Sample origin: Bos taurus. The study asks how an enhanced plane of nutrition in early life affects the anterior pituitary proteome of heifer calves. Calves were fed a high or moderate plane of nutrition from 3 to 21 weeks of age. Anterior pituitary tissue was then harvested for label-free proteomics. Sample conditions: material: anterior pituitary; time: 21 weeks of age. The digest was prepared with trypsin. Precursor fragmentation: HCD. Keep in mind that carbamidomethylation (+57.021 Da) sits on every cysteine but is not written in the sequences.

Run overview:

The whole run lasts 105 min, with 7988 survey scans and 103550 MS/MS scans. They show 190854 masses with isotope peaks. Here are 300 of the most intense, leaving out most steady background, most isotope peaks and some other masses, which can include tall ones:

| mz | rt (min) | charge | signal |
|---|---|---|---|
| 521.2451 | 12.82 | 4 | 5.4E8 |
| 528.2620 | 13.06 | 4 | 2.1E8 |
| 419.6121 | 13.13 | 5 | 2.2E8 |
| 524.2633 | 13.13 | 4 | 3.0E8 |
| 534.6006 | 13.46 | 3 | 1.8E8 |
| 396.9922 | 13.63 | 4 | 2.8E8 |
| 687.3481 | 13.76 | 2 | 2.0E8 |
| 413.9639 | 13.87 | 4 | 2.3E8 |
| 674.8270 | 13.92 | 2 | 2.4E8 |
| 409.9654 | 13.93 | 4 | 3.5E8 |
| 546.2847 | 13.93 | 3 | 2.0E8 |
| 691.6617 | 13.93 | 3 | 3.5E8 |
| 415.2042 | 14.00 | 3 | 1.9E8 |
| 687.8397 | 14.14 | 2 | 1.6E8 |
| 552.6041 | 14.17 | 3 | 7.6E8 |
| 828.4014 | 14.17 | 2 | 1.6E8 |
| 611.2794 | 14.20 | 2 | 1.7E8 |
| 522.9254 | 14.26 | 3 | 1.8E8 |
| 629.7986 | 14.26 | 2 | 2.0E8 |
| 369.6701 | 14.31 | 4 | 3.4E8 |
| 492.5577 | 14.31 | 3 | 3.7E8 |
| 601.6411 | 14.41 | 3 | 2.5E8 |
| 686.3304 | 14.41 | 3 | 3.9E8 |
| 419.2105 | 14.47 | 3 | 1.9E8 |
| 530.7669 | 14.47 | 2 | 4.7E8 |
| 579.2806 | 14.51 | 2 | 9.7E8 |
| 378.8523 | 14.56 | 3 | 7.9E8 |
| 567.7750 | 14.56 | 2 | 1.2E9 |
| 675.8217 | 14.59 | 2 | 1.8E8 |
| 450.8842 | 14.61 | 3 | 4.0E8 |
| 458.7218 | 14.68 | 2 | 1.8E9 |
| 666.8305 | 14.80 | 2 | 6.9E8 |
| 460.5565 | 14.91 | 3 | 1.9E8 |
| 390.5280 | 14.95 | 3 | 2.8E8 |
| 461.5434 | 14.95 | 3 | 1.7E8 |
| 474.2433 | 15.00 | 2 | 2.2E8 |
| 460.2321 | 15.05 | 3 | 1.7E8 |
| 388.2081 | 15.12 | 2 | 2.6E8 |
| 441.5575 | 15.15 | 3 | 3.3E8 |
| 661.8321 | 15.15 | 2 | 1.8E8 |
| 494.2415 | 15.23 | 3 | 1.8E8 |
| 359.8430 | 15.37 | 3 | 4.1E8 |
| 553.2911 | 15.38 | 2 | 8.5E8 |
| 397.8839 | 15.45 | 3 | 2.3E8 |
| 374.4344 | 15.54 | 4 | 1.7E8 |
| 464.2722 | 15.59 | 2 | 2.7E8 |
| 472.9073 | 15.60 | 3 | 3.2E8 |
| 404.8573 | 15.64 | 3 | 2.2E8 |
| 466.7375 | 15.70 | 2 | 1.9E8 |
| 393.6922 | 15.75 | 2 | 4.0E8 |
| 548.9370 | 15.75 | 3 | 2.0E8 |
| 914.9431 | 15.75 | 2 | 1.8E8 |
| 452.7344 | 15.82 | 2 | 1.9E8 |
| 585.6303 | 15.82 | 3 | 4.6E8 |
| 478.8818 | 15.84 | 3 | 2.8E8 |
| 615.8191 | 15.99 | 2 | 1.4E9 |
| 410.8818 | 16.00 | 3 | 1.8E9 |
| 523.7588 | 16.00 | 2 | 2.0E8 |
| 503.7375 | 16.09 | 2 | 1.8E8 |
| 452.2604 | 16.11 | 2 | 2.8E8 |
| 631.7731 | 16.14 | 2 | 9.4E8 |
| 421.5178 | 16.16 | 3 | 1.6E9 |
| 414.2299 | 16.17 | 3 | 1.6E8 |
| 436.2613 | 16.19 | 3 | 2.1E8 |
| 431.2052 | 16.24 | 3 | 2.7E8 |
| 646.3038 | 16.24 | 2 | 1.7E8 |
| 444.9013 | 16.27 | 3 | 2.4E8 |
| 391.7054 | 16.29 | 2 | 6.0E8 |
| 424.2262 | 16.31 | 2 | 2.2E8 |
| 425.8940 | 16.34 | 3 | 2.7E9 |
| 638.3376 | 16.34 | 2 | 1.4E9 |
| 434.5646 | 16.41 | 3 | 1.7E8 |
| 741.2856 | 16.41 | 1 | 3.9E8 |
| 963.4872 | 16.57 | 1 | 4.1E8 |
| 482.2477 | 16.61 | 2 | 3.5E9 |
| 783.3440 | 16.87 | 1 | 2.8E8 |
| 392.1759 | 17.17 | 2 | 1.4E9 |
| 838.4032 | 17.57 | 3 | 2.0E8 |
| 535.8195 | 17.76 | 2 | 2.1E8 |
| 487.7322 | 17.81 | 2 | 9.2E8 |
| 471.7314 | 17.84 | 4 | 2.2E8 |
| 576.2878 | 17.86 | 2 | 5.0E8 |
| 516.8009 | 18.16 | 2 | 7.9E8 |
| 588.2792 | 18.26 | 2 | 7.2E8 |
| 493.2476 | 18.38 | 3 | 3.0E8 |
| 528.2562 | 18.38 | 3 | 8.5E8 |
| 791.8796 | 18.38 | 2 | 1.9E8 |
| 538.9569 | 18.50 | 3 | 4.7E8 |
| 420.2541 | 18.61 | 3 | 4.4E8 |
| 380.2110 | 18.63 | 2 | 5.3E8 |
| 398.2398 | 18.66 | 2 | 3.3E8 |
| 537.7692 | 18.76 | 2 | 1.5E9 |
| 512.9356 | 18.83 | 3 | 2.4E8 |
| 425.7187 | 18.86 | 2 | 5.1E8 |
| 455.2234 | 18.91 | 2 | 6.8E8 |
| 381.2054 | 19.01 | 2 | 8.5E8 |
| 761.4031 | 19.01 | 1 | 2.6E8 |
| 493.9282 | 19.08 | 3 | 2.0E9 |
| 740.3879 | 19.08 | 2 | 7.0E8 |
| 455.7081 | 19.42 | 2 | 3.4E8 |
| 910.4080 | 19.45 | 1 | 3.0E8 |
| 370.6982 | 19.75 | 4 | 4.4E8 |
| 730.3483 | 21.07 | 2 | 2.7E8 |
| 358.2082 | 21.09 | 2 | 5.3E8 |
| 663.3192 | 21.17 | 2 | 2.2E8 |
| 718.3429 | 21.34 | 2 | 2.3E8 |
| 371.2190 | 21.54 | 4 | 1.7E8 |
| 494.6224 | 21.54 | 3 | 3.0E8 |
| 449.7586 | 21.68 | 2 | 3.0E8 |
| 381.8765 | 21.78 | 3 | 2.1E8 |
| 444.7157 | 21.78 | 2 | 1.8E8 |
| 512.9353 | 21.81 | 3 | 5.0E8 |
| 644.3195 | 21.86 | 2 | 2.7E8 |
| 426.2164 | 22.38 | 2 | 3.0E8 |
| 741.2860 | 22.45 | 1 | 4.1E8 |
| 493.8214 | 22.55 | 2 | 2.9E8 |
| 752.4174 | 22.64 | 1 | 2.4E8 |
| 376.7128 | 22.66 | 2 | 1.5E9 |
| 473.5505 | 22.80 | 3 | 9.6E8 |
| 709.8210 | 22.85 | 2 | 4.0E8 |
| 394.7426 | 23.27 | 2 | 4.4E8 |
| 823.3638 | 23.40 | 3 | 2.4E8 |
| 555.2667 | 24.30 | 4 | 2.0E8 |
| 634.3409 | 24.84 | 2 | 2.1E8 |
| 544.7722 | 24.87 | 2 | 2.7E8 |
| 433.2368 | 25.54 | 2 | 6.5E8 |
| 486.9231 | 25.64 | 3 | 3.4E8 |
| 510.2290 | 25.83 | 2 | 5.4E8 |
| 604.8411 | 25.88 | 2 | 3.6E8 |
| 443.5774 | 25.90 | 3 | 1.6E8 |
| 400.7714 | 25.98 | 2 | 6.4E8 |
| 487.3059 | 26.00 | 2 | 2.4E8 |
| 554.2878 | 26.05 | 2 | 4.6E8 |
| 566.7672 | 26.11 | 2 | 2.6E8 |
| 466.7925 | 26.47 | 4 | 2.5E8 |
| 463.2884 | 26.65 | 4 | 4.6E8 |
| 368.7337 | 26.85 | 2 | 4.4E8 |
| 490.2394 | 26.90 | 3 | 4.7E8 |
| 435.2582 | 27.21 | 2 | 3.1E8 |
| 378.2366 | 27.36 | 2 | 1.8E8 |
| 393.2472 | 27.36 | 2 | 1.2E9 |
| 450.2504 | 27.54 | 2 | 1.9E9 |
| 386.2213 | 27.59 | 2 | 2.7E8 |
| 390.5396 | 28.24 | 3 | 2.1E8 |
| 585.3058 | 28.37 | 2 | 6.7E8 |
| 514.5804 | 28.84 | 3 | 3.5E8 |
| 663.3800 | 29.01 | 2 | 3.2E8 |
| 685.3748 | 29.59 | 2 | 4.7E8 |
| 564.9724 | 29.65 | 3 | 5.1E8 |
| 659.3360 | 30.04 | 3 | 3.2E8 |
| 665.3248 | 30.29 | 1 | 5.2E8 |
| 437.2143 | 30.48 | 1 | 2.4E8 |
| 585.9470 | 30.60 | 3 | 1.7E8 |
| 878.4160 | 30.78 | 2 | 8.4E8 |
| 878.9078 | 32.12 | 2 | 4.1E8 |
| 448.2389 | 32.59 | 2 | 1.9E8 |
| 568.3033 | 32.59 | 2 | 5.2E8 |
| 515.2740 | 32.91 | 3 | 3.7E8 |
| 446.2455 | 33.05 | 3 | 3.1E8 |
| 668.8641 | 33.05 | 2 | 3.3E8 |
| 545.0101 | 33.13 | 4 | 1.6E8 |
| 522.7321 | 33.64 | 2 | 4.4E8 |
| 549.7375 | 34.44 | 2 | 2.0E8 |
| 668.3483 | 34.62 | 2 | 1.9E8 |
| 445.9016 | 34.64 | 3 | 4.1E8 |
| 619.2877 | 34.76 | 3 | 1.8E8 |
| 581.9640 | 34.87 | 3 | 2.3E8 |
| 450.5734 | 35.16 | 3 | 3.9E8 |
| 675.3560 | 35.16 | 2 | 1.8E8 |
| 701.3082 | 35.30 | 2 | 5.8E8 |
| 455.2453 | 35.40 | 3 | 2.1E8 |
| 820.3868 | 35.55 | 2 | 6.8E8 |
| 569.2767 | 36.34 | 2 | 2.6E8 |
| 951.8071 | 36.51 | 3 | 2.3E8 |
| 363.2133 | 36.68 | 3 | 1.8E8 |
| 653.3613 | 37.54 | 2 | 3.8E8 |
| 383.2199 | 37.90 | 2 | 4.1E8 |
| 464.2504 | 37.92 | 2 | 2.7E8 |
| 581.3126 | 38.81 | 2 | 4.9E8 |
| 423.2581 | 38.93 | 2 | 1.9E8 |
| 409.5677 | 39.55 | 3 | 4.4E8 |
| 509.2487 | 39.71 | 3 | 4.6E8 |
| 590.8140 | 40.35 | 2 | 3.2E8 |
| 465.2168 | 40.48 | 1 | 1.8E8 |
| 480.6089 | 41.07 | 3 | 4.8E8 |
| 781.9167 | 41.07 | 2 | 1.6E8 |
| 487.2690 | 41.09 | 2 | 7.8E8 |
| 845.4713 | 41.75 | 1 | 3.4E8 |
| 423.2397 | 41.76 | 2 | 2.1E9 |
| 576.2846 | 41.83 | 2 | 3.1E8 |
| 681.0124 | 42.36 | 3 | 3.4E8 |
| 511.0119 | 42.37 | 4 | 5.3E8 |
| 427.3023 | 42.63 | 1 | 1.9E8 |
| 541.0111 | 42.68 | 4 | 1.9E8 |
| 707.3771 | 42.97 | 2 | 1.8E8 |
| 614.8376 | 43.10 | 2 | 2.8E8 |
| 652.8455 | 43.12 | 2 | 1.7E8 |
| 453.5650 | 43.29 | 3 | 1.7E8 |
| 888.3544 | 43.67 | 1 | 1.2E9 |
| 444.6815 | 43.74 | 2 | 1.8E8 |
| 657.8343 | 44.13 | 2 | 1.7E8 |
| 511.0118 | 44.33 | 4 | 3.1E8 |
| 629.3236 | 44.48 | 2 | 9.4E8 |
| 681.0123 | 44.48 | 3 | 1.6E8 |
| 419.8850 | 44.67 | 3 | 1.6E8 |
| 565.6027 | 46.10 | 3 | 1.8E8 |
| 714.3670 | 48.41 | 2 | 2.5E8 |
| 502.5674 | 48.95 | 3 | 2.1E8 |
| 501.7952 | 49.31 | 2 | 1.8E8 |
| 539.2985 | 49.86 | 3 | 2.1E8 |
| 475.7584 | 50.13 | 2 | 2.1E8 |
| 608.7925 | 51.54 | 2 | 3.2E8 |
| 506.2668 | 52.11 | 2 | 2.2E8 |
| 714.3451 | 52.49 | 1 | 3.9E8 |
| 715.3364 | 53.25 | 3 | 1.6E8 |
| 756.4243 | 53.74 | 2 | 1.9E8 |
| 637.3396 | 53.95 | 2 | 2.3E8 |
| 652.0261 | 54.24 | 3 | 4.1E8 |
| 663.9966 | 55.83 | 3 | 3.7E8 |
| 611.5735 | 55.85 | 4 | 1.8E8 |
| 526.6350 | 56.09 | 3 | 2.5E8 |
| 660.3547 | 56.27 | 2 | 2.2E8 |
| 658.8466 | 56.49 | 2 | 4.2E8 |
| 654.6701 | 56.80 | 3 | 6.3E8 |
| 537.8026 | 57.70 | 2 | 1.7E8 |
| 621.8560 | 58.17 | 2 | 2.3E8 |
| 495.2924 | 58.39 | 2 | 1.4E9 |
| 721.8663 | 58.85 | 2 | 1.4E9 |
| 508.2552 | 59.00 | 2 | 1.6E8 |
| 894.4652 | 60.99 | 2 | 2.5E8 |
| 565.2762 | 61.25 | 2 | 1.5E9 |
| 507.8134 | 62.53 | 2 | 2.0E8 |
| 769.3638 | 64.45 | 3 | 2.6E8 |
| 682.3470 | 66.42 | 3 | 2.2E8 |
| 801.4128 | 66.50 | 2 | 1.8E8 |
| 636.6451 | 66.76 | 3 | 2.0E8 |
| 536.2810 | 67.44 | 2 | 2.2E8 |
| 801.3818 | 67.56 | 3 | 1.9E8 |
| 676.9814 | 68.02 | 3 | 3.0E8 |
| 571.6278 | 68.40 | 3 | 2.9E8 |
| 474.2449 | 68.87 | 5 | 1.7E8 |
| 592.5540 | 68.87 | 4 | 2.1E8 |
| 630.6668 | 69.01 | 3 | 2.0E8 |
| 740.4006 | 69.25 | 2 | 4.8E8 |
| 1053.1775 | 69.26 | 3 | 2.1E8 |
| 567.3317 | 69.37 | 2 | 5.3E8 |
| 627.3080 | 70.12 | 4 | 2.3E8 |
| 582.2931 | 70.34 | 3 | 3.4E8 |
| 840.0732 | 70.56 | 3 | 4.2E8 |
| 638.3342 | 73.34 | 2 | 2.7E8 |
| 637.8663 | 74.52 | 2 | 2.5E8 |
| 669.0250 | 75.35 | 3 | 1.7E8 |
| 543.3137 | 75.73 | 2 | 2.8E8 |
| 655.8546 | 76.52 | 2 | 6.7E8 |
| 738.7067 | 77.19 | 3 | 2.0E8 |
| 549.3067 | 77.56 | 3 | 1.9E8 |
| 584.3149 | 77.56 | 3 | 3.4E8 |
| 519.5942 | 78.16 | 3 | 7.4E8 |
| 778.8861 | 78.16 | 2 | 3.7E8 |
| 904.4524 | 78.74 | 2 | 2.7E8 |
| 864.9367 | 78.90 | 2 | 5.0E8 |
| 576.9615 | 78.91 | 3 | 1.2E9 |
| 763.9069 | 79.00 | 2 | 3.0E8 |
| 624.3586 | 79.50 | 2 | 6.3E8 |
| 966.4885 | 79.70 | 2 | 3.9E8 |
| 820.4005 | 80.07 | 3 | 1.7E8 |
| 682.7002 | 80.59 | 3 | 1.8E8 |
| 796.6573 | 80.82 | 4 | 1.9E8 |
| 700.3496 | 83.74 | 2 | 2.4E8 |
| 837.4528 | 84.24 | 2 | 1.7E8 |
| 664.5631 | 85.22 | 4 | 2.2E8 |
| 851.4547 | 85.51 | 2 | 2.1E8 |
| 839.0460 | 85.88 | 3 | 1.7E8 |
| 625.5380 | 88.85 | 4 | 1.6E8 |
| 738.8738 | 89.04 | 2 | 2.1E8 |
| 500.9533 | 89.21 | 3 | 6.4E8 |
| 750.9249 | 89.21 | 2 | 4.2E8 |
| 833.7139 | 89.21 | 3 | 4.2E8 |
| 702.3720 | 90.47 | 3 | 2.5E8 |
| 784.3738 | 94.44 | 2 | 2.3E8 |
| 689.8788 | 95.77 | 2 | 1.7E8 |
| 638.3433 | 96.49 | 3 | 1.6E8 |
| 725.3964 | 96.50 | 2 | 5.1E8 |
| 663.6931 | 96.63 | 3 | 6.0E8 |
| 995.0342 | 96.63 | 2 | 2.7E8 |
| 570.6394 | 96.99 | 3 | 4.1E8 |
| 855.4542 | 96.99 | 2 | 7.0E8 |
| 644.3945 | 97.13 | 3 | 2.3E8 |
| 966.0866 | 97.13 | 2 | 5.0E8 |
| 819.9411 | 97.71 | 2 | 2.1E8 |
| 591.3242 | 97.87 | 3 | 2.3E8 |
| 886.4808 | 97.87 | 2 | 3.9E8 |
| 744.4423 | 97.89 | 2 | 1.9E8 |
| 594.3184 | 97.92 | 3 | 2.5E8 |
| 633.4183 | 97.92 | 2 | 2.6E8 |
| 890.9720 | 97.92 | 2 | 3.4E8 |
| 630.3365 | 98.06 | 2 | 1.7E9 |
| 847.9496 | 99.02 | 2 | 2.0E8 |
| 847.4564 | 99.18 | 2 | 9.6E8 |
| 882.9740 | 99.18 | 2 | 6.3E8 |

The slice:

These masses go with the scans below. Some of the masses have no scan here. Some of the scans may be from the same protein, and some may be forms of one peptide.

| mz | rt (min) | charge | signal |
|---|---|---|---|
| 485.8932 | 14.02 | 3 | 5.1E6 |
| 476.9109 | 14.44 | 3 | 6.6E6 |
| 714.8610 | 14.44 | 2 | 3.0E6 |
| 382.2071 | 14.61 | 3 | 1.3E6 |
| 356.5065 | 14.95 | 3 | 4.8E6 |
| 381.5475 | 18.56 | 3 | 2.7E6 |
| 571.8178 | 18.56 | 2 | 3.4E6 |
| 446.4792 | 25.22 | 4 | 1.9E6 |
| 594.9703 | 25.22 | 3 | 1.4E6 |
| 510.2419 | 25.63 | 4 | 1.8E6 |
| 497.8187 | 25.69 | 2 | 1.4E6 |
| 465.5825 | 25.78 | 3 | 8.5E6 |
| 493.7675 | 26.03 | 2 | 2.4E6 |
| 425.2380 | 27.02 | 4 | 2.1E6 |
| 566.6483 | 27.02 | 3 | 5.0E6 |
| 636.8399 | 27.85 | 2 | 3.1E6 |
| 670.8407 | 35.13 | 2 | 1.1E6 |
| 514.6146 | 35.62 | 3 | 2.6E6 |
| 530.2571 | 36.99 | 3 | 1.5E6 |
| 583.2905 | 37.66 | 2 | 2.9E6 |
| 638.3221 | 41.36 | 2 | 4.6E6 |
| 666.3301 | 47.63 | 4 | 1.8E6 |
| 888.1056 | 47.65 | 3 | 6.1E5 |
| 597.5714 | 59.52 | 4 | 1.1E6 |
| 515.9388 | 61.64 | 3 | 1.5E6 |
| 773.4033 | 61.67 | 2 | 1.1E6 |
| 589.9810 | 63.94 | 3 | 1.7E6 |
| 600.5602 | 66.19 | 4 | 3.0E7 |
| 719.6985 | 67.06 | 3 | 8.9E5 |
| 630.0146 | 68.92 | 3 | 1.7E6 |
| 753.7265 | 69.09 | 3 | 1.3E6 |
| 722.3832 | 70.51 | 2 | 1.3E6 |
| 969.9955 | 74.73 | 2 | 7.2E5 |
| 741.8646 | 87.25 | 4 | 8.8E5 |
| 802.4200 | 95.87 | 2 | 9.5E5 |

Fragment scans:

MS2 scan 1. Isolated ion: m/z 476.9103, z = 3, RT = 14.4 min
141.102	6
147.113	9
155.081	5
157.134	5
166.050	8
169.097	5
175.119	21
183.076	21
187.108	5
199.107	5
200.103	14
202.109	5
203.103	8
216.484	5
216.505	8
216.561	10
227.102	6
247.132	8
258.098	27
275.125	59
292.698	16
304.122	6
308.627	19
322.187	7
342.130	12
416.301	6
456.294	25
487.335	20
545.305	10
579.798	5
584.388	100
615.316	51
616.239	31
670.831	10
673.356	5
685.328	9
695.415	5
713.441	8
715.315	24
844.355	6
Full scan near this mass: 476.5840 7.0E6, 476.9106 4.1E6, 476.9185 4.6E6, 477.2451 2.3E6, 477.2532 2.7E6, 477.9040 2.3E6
Peaks accounted for: 175.12 is y1, 183.08 is b2-NH3, 200.10 is b2, 545.31 is y4, 579.80 is y9(2+), 615.32 is y10(2+), 670.83 is y11-NH3(2+), 685.33 is b6
Hits:
#1 AQAEREAQELQR 99%
Source protein: Plectin (PLEC, E1BF59)

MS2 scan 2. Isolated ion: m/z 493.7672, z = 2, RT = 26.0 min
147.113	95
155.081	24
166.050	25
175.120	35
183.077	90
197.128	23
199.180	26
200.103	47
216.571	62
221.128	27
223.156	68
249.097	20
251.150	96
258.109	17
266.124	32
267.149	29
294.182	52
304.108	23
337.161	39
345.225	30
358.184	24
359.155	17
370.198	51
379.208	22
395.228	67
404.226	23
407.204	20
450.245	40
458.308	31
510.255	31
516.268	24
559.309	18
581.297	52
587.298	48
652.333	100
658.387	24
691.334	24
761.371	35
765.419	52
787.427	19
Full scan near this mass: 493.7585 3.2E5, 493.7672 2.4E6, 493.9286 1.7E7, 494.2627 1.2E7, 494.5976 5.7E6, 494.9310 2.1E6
Peaks accounted for: 175.12 is y1, 183.08 is b2-NH3, 200.10 is b2, 294.18 is y5(2+), 345.23 is y3, 458.31 is y4, 658.39 is y6, 787.43 is y7
Hits:
#1 QAEAELGLR 98%
Source protein: Plectin (PLEC, E1BF59)
Likely interfering peptide: AQHLHQLAADTFK (3+), giving 147.11 is y1, 337.16 is b3, 395.23 is y3, 450.25 is b4, 510.26 is y4, 581.30 is y5, 652.33 is y6, 765.42 is y7

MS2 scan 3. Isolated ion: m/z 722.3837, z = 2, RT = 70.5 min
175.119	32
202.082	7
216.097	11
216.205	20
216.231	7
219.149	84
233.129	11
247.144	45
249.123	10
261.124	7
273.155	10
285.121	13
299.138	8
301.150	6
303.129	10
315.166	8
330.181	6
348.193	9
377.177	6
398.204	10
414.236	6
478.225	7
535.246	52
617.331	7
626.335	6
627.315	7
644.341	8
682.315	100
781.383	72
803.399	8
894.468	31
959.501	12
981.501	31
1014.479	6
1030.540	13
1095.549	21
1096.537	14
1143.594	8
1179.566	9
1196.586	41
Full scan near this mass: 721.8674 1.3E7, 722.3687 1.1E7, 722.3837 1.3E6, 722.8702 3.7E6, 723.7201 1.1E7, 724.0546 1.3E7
Peaks accounted for: 175.12 is y1, 202.08 is b3, 273.16 is a4, 301.15 is b4, 414.24 is b5, 617.33 is y5, 803.40 is y6, 959.50 is y8, 1030.54 is y9, 1143.59 is y10
Hits:
#1 GSGVIAGVWLEEAR 90%
Source protein: Plectin (PLEC, E1BF59)
Likely interfering peptide: VFTNSLVFGTSDR (2+), giving 247.14 is b2, 348.19 is b3, 377.18 is y3, 478.23 is y4, 535.25 is y5, 682.32 is y6, 781.38 is y7, 894.47 is y8, 981.50 is y9, 1095.55 is y10, 1196.59 is y11

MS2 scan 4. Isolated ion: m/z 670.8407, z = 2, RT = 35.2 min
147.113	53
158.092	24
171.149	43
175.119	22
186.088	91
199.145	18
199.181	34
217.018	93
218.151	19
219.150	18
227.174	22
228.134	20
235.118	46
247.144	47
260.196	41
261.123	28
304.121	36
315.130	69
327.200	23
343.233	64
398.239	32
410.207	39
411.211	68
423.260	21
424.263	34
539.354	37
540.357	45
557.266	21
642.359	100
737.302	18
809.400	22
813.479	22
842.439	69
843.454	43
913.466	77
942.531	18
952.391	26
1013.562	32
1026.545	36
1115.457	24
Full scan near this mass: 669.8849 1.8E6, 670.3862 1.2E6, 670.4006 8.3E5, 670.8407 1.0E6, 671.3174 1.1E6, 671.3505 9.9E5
Peaks accounted for: 158.09 is a2, 175.12 is y1, 186.09 is b2, 315.13 is b3, 410.21 is b4-H2O, 842.44 is y8, 913.47 is y9, 1026.55 is y10
Hits:
#1 NAEIAGSIAAHMR 90%
Source protein: Protein SCO1 homolog, mitochondrial (SCO1, A1A4J8)
Likely interfering peptide: VVQAVSTDPVPVK (2+), giving 147.11 is y1, 199.15 is b2, 327.20 is b3, 343.23 is y3, 398.24 is b4, 539.35 is y5

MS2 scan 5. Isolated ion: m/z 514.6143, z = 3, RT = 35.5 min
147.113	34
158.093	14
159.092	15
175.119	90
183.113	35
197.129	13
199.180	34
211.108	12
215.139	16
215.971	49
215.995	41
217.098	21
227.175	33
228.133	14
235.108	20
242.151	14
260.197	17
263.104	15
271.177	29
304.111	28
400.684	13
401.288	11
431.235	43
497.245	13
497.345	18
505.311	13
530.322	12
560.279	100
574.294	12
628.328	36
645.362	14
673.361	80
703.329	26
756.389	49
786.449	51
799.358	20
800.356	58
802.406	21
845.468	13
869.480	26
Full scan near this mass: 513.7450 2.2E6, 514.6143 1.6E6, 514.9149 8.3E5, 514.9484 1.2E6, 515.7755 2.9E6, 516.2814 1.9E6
Peaks accounted for: 158.09 is y1-NH3, 175.12 is y1, 199.18 is int LL-CO, 227.18 is int LL, 242.15 is int LQ, 431.24 is y3, 560.28 is y4, 628.33 is b5, 673.36 is y5, 756.39 is b6, 786.45 is y6, 869.48 is b7
Hits:
#1 KQEELQLLEQQR 99%
Source protein: Plectin (PLEC, E1BF59)

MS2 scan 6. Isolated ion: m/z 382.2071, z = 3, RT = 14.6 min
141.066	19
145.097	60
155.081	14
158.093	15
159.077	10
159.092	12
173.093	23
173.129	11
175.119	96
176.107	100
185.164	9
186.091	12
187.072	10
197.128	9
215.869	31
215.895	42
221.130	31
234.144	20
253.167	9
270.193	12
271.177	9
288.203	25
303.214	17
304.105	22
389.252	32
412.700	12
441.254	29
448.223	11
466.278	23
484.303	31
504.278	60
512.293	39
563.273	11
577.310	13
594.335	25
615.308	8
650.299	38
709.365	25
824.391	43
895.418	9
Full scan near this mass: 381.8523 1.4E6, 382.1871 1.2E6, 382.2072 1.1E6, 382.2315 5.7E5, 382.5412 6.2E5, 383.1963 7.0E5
Peaks accounted for: 158.09 is y1-NH3, 175.12 is y1, 221.13 is b4(2+), 253.17 is b2-NH3, 270.19 is b2, 271.18 is y2-NH3, 288.20 is y2, 389.25 is y3, 441.25 is b4, 484.30 is a5, 504.28 is y4, 512.29 is b5, 615.31 is y5-H2O
Hits:
#1 IRGNAEDTLR 99%
Source protein: Plectin (PLEC, E1BF59)
Likely interfering peptide: FTADDQYKR (3+), giving 303.21 is y2, 466.28 is y3, 594.34 is y4, 709.37 is y5, 824.39 is y6

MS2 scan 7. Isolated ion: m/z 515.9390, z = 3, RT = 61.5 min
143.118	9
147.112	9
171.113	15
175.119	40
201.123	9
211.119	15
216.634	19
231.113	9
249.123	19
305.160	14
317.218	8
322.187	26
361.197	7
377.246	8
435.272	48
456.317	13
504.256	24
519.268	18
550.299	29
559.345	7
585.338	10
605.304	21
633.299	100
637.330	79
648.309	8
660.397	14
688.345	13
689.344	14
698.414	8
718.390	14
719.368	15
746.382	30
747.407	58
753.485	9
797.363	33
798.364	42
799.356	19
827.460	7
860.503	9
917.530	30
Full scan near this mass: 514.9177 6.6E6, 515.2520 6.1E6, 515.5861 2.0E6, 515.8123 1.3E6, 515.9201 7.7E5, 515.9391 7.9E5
Peaks accounted for: 175.12 is y1, 201.12 is b2, 361.20 is y2, 519.27 is y4, 585.34 is b5, 648.31 is y5, 698.41 is b6, 827.46 is b7
Hits:
#1 SLREVLEAESAWR 90%
Source protein: Plectin (PLEC, E1BF59)
Likely interfering peptide: ARFEELCSDLFR (3+), giving 322.19 is y2, 435.27 is y3, 504.26 is b4, 550.30 is y4, 633.30 is b5, 637.33 is y5, 746.38 is b6, 797.36 is y6

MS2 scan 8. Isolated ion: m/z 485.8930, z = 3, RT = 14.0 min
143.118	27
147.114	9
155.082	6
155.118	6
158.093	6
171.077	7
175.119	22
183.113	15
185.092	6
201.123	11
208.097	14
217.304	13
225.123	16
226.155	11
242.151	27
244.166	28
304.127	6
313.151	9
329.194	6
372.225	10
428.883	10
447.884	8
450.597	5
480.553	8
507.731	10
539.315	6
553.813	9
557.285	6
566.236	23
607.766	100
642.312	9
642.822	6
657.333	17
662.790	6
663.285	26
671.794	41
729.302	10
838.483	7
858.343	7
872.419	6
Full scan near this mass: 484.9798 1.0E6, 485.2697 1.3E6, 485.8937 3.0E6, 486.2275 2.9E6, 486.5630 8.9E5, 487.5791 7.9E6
Peaks accounted for: 158.09 is y1-NH3, 175.12 is y1, 225.12 is b2-NH3, 242.15 is b2, 507.73 is y8(2+), 566.24 is y5, 607.77 is y10(2+), 662.79 is y11-H2O(2+), 663.29 is y11-NH3(2+), 671.79 is y11(2+), 729.30 is y6, 858.34 is y7
Hits:
#1 LQAEREYGSCSR 99%
Source protein: Plectin (PLEC, E1BF59)

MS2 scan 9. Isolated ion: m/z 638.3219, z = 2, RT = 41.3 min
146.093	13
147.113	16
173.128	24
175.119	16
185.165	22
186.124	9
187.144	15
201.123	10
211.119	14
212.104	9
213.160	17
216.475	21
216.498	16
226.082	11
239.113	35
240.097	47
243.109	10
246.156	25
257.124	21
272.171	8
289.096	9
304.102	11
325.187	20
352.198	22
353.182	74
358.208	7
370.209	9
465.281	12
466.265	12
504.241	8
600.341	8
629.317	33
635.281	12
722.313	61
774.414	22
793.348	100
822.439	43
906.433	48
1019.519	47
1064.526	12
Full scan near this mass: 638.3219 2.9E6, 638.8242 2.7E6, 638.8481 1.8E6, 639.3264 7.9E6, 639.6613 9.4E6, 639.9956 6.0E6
Peaks accounted for: 175.12 is y1, 239.11 is b2-H2O, 240.10 is b2-NH3, 246.16 is y2, 257.12 is b2, 352.20 is b3-H2O, 353.18 is b3-NH3, 370.21 is b3, 465.28 is b4-H2O, 466.27 is b4-NH3, 504.24 is y4, 629.32 is precursor-H2O(2+), 635.28 is y5, 722.31 is y6, 793.35 is y7, 906.43 is y8, 1019.52 is y9
Hits:
#1 QQLLASMEEAR 99%
Source protein: Plectin (PLEC, E1BF59)

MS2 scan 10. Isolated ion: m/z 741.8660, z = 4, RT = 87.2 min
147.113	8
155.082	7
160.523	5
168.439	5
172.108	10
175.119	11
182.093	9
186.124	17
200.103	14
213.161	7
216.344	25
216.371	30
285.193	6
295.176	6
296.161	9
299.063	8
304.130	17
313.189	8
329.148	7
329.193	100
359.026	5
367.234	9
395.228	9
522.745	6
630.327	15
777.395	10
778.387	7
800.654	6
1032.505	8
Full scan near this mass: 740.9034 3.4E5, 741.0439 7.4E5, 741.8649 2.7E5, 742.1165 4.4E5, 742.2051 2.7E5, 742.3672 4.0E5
Peaks accounted for: 155.08 is int PG, 172.11 is a2, 175.12 is y1, 182.09 is b2-H2O, 186.12 is int GK, 200.10 is b2, 213.16 is int LV, 285.19 is a3, 295.18 is b3-H2O, 296.16 is b3-NH3, 313.19 is b3, 329.19 is y3, 395.23 is b4-NH3, 630.33 is y6, 777.40 is y7
Hits:
#1 QALVVGKPSPYMFECITEHFSVDPGR 60%
Source protein: Chronophin (PDXP, Q3ZBF9), if the peptide is right

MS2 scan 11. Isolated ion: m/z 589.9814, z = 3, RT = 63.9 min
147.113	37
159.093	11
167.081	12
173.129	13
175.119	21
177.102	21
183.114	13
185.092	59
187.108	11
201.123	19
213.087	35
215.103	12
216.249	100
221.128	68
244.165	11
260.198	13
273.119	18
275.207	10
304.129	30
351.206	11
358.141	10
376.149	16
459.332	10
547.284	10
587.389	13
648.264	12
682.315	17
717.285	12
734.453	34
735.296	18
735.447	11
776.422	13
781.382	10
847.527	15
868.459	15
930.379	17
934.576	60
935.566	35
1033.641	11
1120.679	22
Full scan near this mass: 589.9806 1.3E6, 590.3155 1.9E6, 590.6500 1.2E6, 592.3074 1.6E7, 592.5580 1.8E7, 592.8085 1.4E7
Peaks accounted for: 147.11 is y1, 173.13 is int SL-CO, 183.11 is int SL-H2O, 185.09 is a2, 187.11 is int SV, 201.12 is int SL, 213.09 is b2, 273.12 is int SGQ, 275.21 is y2, 358.14 is b3-H2O, 376.15 is b3, 459.33 is y4, 587.39 is y5, 648.26 is b6, 717.29 is b7-H2O, 734.45 is y6, 735.30 is b7, 847.53 is y7, 934.58 is y8, 1033.64 is y9, 1120.68 is y10
Hits:
#1 DPYSGQSVSLFQALKK 98%
Source protein: Plectin (PLEC, E1BF59)

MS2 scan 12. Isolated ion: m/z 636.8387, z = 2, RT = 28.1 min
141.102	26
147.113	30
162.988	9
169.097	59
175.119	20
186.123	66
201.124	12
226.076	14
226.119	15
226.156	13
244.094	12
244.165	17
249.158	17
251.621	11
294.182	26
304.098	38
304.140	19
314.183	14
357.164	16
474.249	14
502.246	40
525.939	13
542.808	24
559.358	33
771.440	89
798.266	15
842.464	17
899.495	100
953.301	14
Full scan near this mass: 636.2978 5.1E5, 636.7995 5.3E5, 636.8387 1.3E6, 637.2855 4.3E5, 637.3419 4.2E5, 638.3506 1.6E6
Peaks accounted for: -
Hits: unknown

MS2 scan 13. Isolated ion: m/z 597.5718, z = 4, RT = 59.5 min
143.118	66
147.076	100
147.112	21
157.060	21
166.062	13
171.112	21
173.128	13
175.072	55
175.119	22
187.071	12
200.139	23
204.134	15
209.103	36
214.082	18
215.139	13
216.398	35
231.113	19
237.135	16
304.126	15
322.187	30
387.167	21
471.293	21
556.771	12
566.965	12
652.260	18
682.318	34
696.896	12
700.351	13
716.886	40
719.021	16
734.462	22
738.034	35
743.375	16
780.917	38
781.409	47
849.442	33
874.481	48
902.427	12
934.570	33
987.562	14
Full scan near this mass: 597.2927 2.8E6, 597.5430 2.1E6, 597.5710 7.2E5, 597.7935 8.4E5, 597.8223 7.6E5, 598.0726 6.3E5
Compared with scan 11, this peptide measures about 619.34 Da heavier. Recurring here: scan 11's y1, y6 and y8.
Peaks accounted for: 143.12 is a2, 147.11 is y1, 171.11 is b2, 696.90 is y13(2+), 734.46 is y6, 934.57 is y8
Hits:
#1 AVTGYKDPYSGQSVSLFQALKK 60%
Source protein: Plectin (PLEC, E1BF59), if the peptide is right

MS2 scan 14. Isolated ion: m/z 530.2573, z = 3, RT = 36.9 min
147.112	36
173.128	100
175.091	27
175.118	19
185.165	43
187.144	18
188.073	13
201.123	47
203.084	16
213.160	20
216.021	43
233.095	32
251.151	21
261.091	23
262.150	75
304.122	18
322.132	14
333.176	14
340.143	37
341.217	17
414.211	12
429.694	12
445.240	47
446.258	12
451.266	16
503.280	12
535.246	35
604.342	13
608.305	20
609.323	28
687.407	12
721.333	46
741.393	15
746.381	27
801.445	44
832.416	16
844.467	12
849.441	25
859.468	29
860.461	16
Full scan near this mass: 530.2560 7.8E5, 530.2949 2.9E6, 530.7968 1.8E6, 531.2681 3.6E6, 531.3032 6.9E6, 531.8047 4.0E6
Peaks accounted for: 175.09 is a2, 175.12 is y1, 203.08 is b2, 604.34 is y6, 741.39 is y7
Hits:
#1 MAASNMELHALSTGR 90%
Source protein: Proteasome subunit beta type-10 (PSMB10, Q3T0T1)

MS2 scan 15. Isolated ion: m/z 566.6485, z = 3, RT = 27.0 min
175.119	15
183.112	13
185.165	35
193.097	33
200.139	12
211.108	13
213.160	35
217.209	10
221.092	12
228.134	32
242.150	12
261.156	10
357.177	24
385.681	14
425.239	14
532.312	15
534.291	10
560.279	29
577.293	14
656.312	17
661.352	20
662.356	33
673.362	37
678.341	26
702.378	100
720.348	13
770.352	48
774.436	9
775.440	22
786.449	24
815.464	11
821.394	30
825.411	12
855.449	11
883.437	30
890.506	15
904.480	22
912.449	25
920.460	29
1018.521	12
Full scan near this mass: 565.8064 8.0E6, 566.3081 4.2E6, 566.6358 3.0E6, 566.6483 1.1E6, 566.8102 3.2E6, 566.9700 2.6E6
Against scan 5, this peptide measures about 156.10 Da heavier. The peaks in common include that scan's y1, y4, y5 and y6.
Peaks accounted for: 175.12 is y1, 560.28 is y4, 673.36 is y5, 786.45 is y6
Hits:
#1 RKQEELQLLEQQR 90%
Source protein: Plectin (PLEC, E1BF59)
Likely interfering peptide: LNEIEGTLNK (2+), giving 228.13 is b2, 261.16 is y2, 357.18 is b3, 532.31 is y5, 661.35 is y6, 774.44 is y7

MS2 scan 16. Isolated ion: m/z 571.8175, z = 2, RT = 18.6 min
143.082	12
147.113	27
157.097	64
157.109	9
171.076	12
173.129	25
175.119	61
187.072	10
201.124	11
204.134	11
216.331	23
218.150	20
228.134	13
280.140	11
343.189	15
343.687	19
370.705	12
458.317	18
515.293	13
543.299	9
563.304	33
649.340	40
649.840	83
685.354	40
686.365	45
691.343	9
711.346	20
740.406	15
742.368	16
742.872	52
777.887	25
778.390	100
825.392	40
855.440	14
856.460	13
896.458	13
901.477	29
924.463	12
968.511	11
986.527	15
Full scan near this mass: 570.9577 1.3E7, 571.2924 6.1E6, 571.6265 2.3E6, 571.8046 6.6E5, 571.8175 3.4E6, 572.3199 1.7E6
Peaks accounted for: 157.11 is y1-H2O, 175.12 is y1, 458.32 is y4, 563.30 is precursor-NH3(2+), 855.44 is b8, 968.51 is b9, 986.53 is y9
Hits:
#1 RQAEAELGLR 90%
Source protein: Plectin (PLEC, E1BF59)

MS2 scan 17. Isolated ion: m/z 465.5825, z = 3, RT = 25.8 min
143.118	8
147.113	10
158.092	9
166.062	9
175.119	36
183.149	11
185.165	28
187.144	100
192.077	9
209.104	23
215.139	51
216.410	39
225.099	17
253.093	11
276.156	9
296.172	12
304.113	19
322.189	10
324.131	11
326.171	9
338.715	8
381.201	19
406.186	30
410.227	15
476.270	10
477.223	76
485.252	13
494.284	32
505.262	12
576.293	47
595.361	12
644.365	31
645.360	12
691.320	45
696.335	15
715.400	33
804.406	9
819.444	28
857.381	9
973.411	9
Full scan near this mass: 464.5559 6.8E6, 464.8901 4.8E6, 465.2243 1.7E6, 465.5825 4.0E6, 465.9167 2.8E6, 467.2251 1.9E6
Peaks accounted for: 158.09 is y1-NH3, 175.12 is y1, 225.10 is b2, 296.17 is b5(2+), 326.17 is int PLD, 381.20 is b3, 406.19 is y3, 410.23 is b7(2+), 476.27 is b4-H2O, 477.22 is y4, 494.28 is b4, 576.29 is y5, 691.32 is y6, 804.41 is y7, 819.44 is b7
Hits:
#1 SHRLPLDVACAR 99%
Source protein: Plectin (PLEC, E1BF59)

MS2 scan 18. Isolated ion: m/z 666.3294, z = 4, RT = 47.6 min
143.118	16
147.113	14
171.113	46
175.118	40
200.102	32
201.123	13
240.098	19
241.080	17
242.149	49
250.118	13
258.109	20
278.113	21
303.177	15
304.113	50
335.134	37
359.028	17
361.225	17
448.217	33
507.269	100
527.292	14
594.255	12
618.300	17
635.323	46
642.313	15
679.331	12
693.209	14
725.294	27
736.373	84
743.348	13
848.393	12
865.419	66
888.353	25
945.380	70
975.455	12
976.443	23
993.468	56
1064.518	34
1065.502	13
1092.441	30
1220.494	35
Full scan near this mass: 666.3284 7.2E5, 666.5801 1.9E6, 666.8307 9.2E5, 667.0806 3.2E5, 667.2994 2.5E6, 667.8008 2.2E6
Peaks accounted for: 175.12 is y1, 200.10 is int AQ, 240.10 is int QE-H2O, 258.11 is int QE, 303.18 is y2, 507.27 is y4, 527.29 is b4, 618.30 is y5-NH3, 635.32 is y5, 642.31 is b5, 679.33 is b11(2+), 736.37 is y6, 743.35 is b12(2+), 848.39 is y7-NH3, 865.42 is y7, 975.46 is y8-H2O, 976.44 is y8-NH3, 993.47 is y8, 1064.52 is y9
Hits:
#1 RLQEDKEQMAQQLAQETQGFQR 99%
Source protein: Plectin (PLEC, E1BF59)
Likely interfering peptide: IGAFGYMECSAK (2+), giving 147.11 is y1, 171.11 is b2, 242.15 is b3, 594.26 is y5, 725.29 is y6, 888.35 is y7, 945.38 is y8, 1092.44 is y9

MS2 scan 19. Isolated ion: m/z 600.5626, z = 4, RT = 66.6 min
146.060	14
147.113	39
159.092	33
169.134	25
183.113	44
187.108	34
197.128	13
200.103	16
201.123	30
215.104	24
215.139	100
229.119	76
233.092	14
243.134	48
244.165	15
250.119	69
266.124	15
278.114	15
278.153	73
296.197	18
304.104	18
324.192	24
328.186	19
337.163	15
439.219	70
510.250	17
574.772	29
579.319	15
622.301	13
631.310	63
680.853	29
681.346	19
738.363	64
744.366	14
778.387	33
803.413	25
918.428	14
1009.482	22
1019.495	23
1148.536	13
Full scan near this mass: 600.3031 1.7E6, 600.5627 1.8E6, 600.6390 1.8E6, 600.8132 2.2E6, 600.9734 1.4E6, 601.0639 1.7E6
Peaks accounted for: 147.11 is y1, 159.09 is imm. W, 215.14 is a2, 243.13 is b2, 278.15 is y2, 337.16 is y8(3+), 744.37 is y6, 778.39 is b7, 1009.48 is y8
Hits:
#1 LEAQHQALVTLWHQLHTDMK 90%
Source protein: Plectin (PLEC, E1BF59)

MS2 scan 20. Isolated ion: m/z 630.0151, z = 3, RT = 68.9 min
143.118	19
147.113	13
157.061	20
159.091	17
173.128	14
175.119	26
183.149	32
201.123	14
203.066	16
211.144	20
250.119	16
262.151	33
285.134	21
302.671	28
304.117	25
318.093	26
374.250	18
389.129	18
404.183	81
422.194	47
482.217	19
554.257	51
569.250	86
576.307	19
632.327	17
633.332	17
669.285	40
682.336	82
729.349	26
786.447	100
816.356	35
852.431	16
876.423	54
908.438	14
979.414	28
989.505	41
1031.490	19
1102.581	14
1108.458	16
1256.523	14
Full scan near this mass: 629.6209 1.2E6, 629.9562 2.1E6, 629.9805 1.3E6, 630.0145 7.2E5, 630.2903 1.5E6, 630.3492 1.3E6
Peaks accounted for: 147.11 is y1, 374.25 is y3, 576.31 is y5, 729.35 is b7, 786.45 is y7, 876.42 is b8, 989.51 is b9, 1102.58 is b10
Hits:
#1 RDEASGLFLLPLSDARK 90%
Source protein: Plectin (PLEC, E1BF59)
Likely interfering peptide: HFHPLFEYFDYESR (3+), giving 175.12 is y1, 262.15 is y2, 285.13 is b2, 422.19 is b3, 554.26 is y4, 632.33 is b5, 669.29 is y5, 816.36 is y6, 908.44 is b7, 979.41 is y7, 1108.46 is y8

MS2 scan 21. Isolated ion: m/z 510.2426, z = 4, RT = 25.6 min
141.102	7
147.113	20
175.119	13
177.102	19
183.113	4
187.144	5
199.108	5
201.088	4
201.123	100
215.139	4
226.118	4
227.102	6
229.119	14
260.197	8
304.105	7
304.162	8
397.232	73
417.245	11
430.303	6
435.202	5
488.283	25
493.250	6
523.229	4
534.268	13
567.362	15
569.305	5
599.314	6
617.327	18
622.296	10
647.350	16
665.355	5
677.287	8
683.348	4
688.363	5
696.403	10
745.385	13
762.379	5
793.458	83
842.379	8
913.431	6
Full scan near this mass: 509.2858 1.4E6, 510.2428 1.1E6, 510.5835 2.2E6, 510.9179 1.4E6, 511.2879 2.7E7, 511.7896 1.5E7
Peaks accounted for: 147.11 is y1, 177.10 is a2, 260.20 is y2, 569.31 is y5, 677.29 is b6, 683.35 is y6
Hits:
#1 GFDKNDAPMHEINGDHLK 90%
Source protein: Glypican 4 (GPC4, F1MCX1)
Likely interfering peptide: VGGHAAEYGAEALER (3+), giving 175.12 is y1, 304.16 is y2, 417.25 is y3, 488.28 is y4, 493.25 is b6, 617.33 is y5, 622.30 is b7, 688.36 is y6, 745.39 is y7, 842.38 is b9

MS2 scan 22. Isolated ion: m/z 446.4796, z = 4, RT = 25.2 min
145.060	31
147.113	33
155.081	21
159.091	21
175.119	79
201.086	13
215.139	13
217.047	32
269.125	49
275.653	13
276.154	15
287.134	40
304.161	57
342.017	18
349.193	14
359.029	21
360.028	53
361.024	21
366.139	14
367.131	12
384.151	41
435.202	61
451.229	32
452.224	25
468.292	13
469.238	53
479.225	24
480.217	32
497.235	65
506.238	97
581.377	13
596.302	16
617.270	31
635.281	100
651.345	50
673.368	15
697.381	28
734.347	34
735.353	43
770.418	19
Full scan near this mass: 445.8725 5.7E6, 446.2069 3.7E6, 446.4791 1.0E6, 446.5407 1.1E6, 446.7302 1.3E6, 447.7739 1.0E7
Peaks accounted for: 145.06 is b2, 147.11 is y1, 159.09 is imm. W, 673.37 is y6, 770.42 is y7
Hits:
#1 GSGDPMRPSKPGPVSWK 90%
Source protein: Protein SCO1 homolog, mitochondrial (SCO1, A1A4J8)

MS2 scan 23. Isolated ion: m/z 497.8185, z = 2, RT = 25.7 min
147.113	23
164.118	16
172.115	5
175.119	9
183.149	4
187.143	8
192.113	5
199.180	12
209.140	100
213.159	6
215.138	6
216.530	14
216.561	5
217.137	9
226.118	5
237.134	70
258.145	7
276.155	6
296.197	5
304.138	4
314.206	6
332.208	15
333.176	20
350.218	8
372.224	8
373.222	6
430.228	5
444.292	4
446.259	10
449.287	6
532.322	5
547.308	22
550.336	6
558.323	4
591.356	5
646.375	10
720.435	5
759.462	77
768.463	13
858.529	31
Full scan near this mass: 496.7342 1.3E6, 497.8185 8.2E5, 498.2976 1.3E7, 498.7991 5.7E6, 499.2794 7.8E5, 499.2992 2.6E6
Peaks accounted for: 147.11 is y1, 199.18 is a2, 258.15 is y2-H2O, 276.16 is y2, 430.23 is y4, 558.32 is y5, 768.46 is y7
Hits:
#1 LLPLKGPEK 90%
Source protein: Plectin (PLEC, E1BF59)
Likely interfering peptide: HVLVTLGEK (2+), giving 237.13 is b2, 333.18 is y3, 350.22 is b3, 446.26 is y4, 449.29 is b4, 547.31 is y5, 550.34 is b5, 646.38 is y6, 720.44 is b7, 759.46 is y7, 858.53 is y8

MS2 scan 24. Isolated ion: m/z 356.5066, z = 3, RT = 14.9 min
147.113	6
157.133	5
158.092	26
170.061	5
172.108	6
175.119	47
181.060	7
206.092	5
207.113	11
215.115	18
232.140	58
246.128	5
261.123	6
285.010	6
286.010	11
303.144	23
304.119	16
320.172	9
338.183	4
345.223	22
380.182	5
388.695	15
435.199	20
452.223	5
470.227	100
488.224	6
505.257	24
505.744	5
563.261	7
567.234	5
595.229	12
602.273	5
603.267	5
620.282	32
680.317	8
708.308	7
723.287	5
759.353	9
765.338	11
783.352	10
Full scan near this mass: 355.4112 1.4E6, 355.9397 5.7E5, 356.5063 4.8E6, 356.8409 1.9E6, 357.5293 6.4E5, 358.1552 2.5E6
Peaks accounted for: 158.09 is y1-NH3, 175.12 is y1, 215.12 is y2-NH3, 232.14 is y2, 320.17 is int YR, 345.22 is y3, 380.18 is y6-NH3(2+), 388.70 is y6(2+), 435.20 is int YRD, 470.23 is y7(2+), 488.22 is y4-NH3, 505.26 is y4, 505.74 is y8(2+), 563.26 is b5, 595.23 is int YRDC, 602.27 is y5-H2O, 620.28 is y5, 723.29 is b6, 759.35 is y6-NH3
Hits:
#1 GAYRDCLGR 99%
Source protein: Plectin (PLEC, E1BF59)

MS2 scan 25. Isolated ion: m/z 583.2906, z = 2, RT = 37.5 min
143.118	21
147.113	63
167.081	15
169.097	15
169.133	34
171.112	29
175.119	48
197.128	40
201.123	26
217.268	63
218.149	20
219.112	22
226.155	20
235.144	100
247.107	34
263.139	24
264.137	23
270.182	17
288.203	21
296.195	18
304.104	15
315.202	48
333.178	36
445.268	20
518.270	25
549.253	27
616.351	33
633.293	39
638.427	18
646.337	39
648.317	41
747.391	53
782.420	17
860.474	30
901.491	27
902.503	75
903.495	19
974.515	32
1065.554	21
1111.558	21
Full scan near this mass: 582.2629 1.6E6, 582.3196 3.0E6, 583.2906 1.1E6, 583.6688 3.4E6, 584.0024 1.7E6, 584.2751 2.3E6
Peaks accounted for: 147.11 is y1, 201.12 is y2-NH3, 218.15 is y2, 264.14 is a2, 646.34 is y6
Hits:
#1 QYDIDEAIAK 90%
Source protein: Plectin (PLEC, E1BF59)
Likely interfering peptide: KPVVTIHNLVVSEGEK (3+), giving 226.16 is b2, 333.18 is y3, 549.25 is y5, 638.43 is b6, 648.32 is y6, 747.39 is y7, 860.47 is y8, 974.52 is y9

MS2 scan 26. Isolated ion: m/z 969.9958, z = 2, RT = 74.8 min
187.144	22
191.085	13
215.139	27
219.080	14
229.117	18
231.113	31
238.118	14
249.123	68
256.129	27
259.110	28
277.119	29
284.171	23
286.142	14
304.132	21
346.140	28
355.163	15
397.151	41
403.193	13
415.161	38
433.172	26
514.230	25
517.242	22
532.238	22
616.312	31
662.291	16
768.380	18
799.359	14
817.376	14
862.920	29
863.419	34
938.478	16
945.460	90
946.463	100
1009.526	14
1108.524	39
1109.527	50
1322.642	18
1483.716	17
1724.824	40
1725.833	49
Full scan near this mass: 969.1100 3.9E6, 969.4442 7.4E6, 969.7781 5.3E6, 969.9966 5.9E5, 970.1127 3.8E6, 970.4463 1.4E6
Peaks accounted for: 187.14 is a2, 215.14 is b2, 768.38 is y6, 817.38 is b8, 862.92 is y16(2+), 863.42 is y16(2+) M+1, 938.48 is y8, 1009.53 is y9, 1322.64 is y12-NH3, 1483.72 is y14, 1724.82 is y16, 1725.83 is y16 M+1
Hits:
#1 TLLQGSGCLAGIYLEESK 90%
Source protein: Plectin (PLEC, E1BF59)

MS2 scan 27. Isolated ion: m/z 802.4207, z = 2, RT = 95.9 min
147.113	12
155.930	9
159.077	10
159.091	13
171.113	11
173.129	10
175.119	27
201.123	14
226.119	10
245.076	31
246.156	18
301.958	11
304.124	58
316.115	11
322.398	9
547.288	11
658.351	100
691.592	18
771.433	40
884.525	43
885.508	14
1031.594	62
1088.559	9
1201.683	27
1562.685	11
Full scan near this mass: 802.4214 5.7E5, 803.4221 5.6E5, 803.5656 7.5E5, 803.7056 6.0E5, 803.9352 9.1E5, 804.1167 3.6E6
Peaks accounted for: 159.08 is int AS, 171.11 is int GL, 173.13 is int LS-CO, 175.12 is y1, 201.12 is int LS, 245.08 is b2, 246.16 is y2, 316.12 is b3, 658.35 is y6, 771.43 is y7, 884.53 is y8, 1031.59 is y9, 1201.68 is y11
Hits:
#1 DEASGLFLLPLSDAR 99%
Source protein: Plectin (PLEC, E1BF59)

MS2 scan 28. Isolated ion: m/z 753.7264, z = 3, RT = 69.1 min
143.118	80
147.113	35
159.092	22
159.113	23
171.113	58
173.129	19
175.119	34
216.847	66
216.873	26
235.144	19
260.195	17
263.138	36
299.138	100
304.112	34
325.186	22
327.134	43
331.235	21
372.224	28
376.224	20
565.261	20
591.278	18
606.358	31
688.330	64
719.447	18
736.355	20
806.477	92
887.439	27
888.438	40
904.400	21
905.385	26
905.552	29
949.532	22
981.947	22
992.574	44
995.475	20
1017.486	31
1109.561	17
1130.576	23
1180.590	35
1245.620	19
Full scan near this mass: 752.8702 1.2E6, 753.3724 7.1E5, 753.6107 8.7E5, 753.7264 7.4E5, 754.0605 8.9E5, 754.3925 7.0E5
Peaks accounted for: 143.12 is a2, 147.11 is y1, 171.11 is b2, 260.20 is y2, 331.24 is y3, 606.36 is y5, 719.45 is y6, 806.48 is y7, 905.55 is y8, 992.57 is y9, 995.48 is b9
Hits:
#1 AVTGYKDPYSGQSVSLFQALK 99%
Source protein: Plectin (PLEC, E1BF59)

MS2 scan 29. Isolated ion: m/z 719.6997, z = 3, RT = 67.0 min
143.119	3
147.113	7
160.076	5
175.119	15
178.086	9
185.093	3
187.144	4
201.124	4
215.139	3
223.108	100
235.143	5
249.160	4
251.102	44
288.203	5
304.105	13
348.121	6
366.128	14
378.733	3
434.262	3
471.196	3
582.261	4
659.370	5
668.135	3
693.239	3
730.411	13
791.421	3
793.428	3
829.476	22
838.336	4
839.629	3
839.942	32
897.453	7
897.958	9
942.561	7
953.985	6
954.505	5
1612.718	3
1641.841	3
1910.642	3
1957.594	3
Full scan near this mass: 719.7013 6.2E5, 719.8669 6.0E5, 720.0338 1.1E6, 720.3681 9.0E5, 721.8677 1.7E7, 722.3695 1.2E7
Peaks accounted for: 175.12 is y1, 185.09 is int PS, 201.12 is int LS, 223.11 is a2, 251.10 is b2, 288.20 is y2, 791.42 is y13(2+), 839.94 is y14(2+), 897.45 is y15(2+), 897.96 is y15(2+) M+1
Hits:
#1 SYIDPSTDERLSYTQLLR 90%
Source protein: Plectin (PLEC, E1BF59)

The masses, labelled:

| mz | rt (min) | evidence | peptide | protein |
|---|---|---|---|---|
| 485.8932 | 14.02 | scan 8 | LQAEREYGSCSR | PLEC |
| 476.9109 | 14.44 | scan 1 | AQAEREAQELQR | PLEC |
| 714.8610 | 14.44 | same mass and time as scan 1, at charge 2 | AQAEREAQELQR | PLEC |
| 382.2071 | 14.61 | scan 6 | IRGNAEDTLR | PLEC |
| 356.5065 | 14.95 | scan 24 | GAYRDCLGR | PLEC |
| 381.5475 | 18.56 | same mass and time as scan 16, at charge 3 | RQAEAELGLR | PLEC |
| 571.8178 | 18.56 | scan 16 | RQAEAELGLR | PLEC |
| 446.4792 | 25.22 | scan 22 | GSGDPMRPSKPGPVSWK | SCO1 |
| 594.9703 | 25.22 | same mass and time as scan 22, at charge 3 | GSGDPMRPSKPGPVSWK | SCO1 |
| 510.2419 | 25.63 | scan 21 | GFDKNDAPMHEINGDHLK | GPC4 |
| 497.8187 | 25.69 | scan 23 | LLPLKGPEK | PLEC |
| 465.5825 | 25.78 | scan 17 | SHRLPLDVACAR | PLEC |
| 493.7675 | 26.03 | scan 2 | QAEAELGLR | PLEC |
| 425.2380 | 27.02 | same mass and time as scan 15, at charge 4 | RKQEELQLLEQQR | PLEC |
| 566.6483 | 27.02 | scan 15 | RKQEELQLLEQQR | PLEC |
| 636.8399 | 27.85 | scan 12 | unassigned | - |
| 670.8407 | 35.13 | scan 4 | NAEIAGSIAAHMR | SCO1 |
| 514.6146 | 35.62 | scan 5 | KQEELQLLEQQR | PLEC |
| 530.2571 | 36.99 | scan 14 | MAASNMELHALSTGR | PSMB10 |
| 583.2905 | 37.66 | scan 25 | QYDIDEAIAK | PLEC |
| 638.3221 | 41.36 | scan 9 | QQLLASMEEAR | PLEC |
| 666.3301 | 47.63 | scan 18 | RLQEDKEQMAQQLAQETQGFQR | PLEC |
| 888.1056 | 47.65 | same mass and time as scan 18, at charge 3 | RLQEDKEQMAQQLAQETQGFQR | PLEC |
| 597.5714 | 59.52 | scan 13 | AVTGYKDPYSGQSVSLFQALKK (uncertain) | PLEC, if the peptide is right |
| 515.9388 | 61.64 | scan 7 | SLREVLEAESAWR | PLEC |
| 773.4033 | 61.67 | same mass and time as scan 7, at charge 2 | SLREVLEAESAWR | PLEC |
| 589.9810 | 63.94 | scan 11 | DPYSGQSVSLFQALKK | PLEC |
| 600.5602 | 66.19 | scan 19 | LEAQHQALVTLWHQLHTDMK | PLEC |
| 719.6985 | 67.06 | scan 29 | SYIDPSTDERLSYTQLLR | PLEC |
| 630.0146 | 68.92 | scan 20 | RDEASGLFLLPLSDARK | PLEC |
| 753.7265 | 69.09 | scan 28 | AVTGYKDPYSGQSVSLFQALK | PLEC |
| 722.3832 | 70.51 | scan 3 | GSGVIAGVWLEEAR | PLEC |
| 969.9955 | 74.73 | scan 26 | TLLQGSGCLAGIYLEESK | PLEC |
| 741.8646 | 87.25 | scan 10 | QALVVGKPSPYMFECITEHFSVDPGR (uncertain) | PDXP, if the peptide is right |
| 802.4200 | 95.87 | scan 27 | DEASGLFLLPLSDAR | PLEC |

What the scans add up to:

- Scans 1, 2, 3, 5, 6, 7, 8, 9, 11, 15, 16, 17, 18, 19, 20, 23, 24, 25, 26, 27, 28 and 29: 22 peptides of Plectin (PLEC, E1BF59). These scans cover residues 714-722, 998-1017, 1078-1089, 1510-1521, 1637-1646, 2077-2086, 2471-2492, 2672-2682, 2694-2706, 3146-3159, 3225-3246, 3273-3284, 3473-3490, 3664-3672, 3796-3808, 3969-3986, 3990-4006 and 4326-4335 of its 4671 residues. Scan 13 may belong here too.
- Scans 4 and 22: 2 peptides of Protein SCO1 homolog, mitochondrial (SCO1, A1A4J8). These scans cover residues 84-100 and 287-299 of its 305 residues.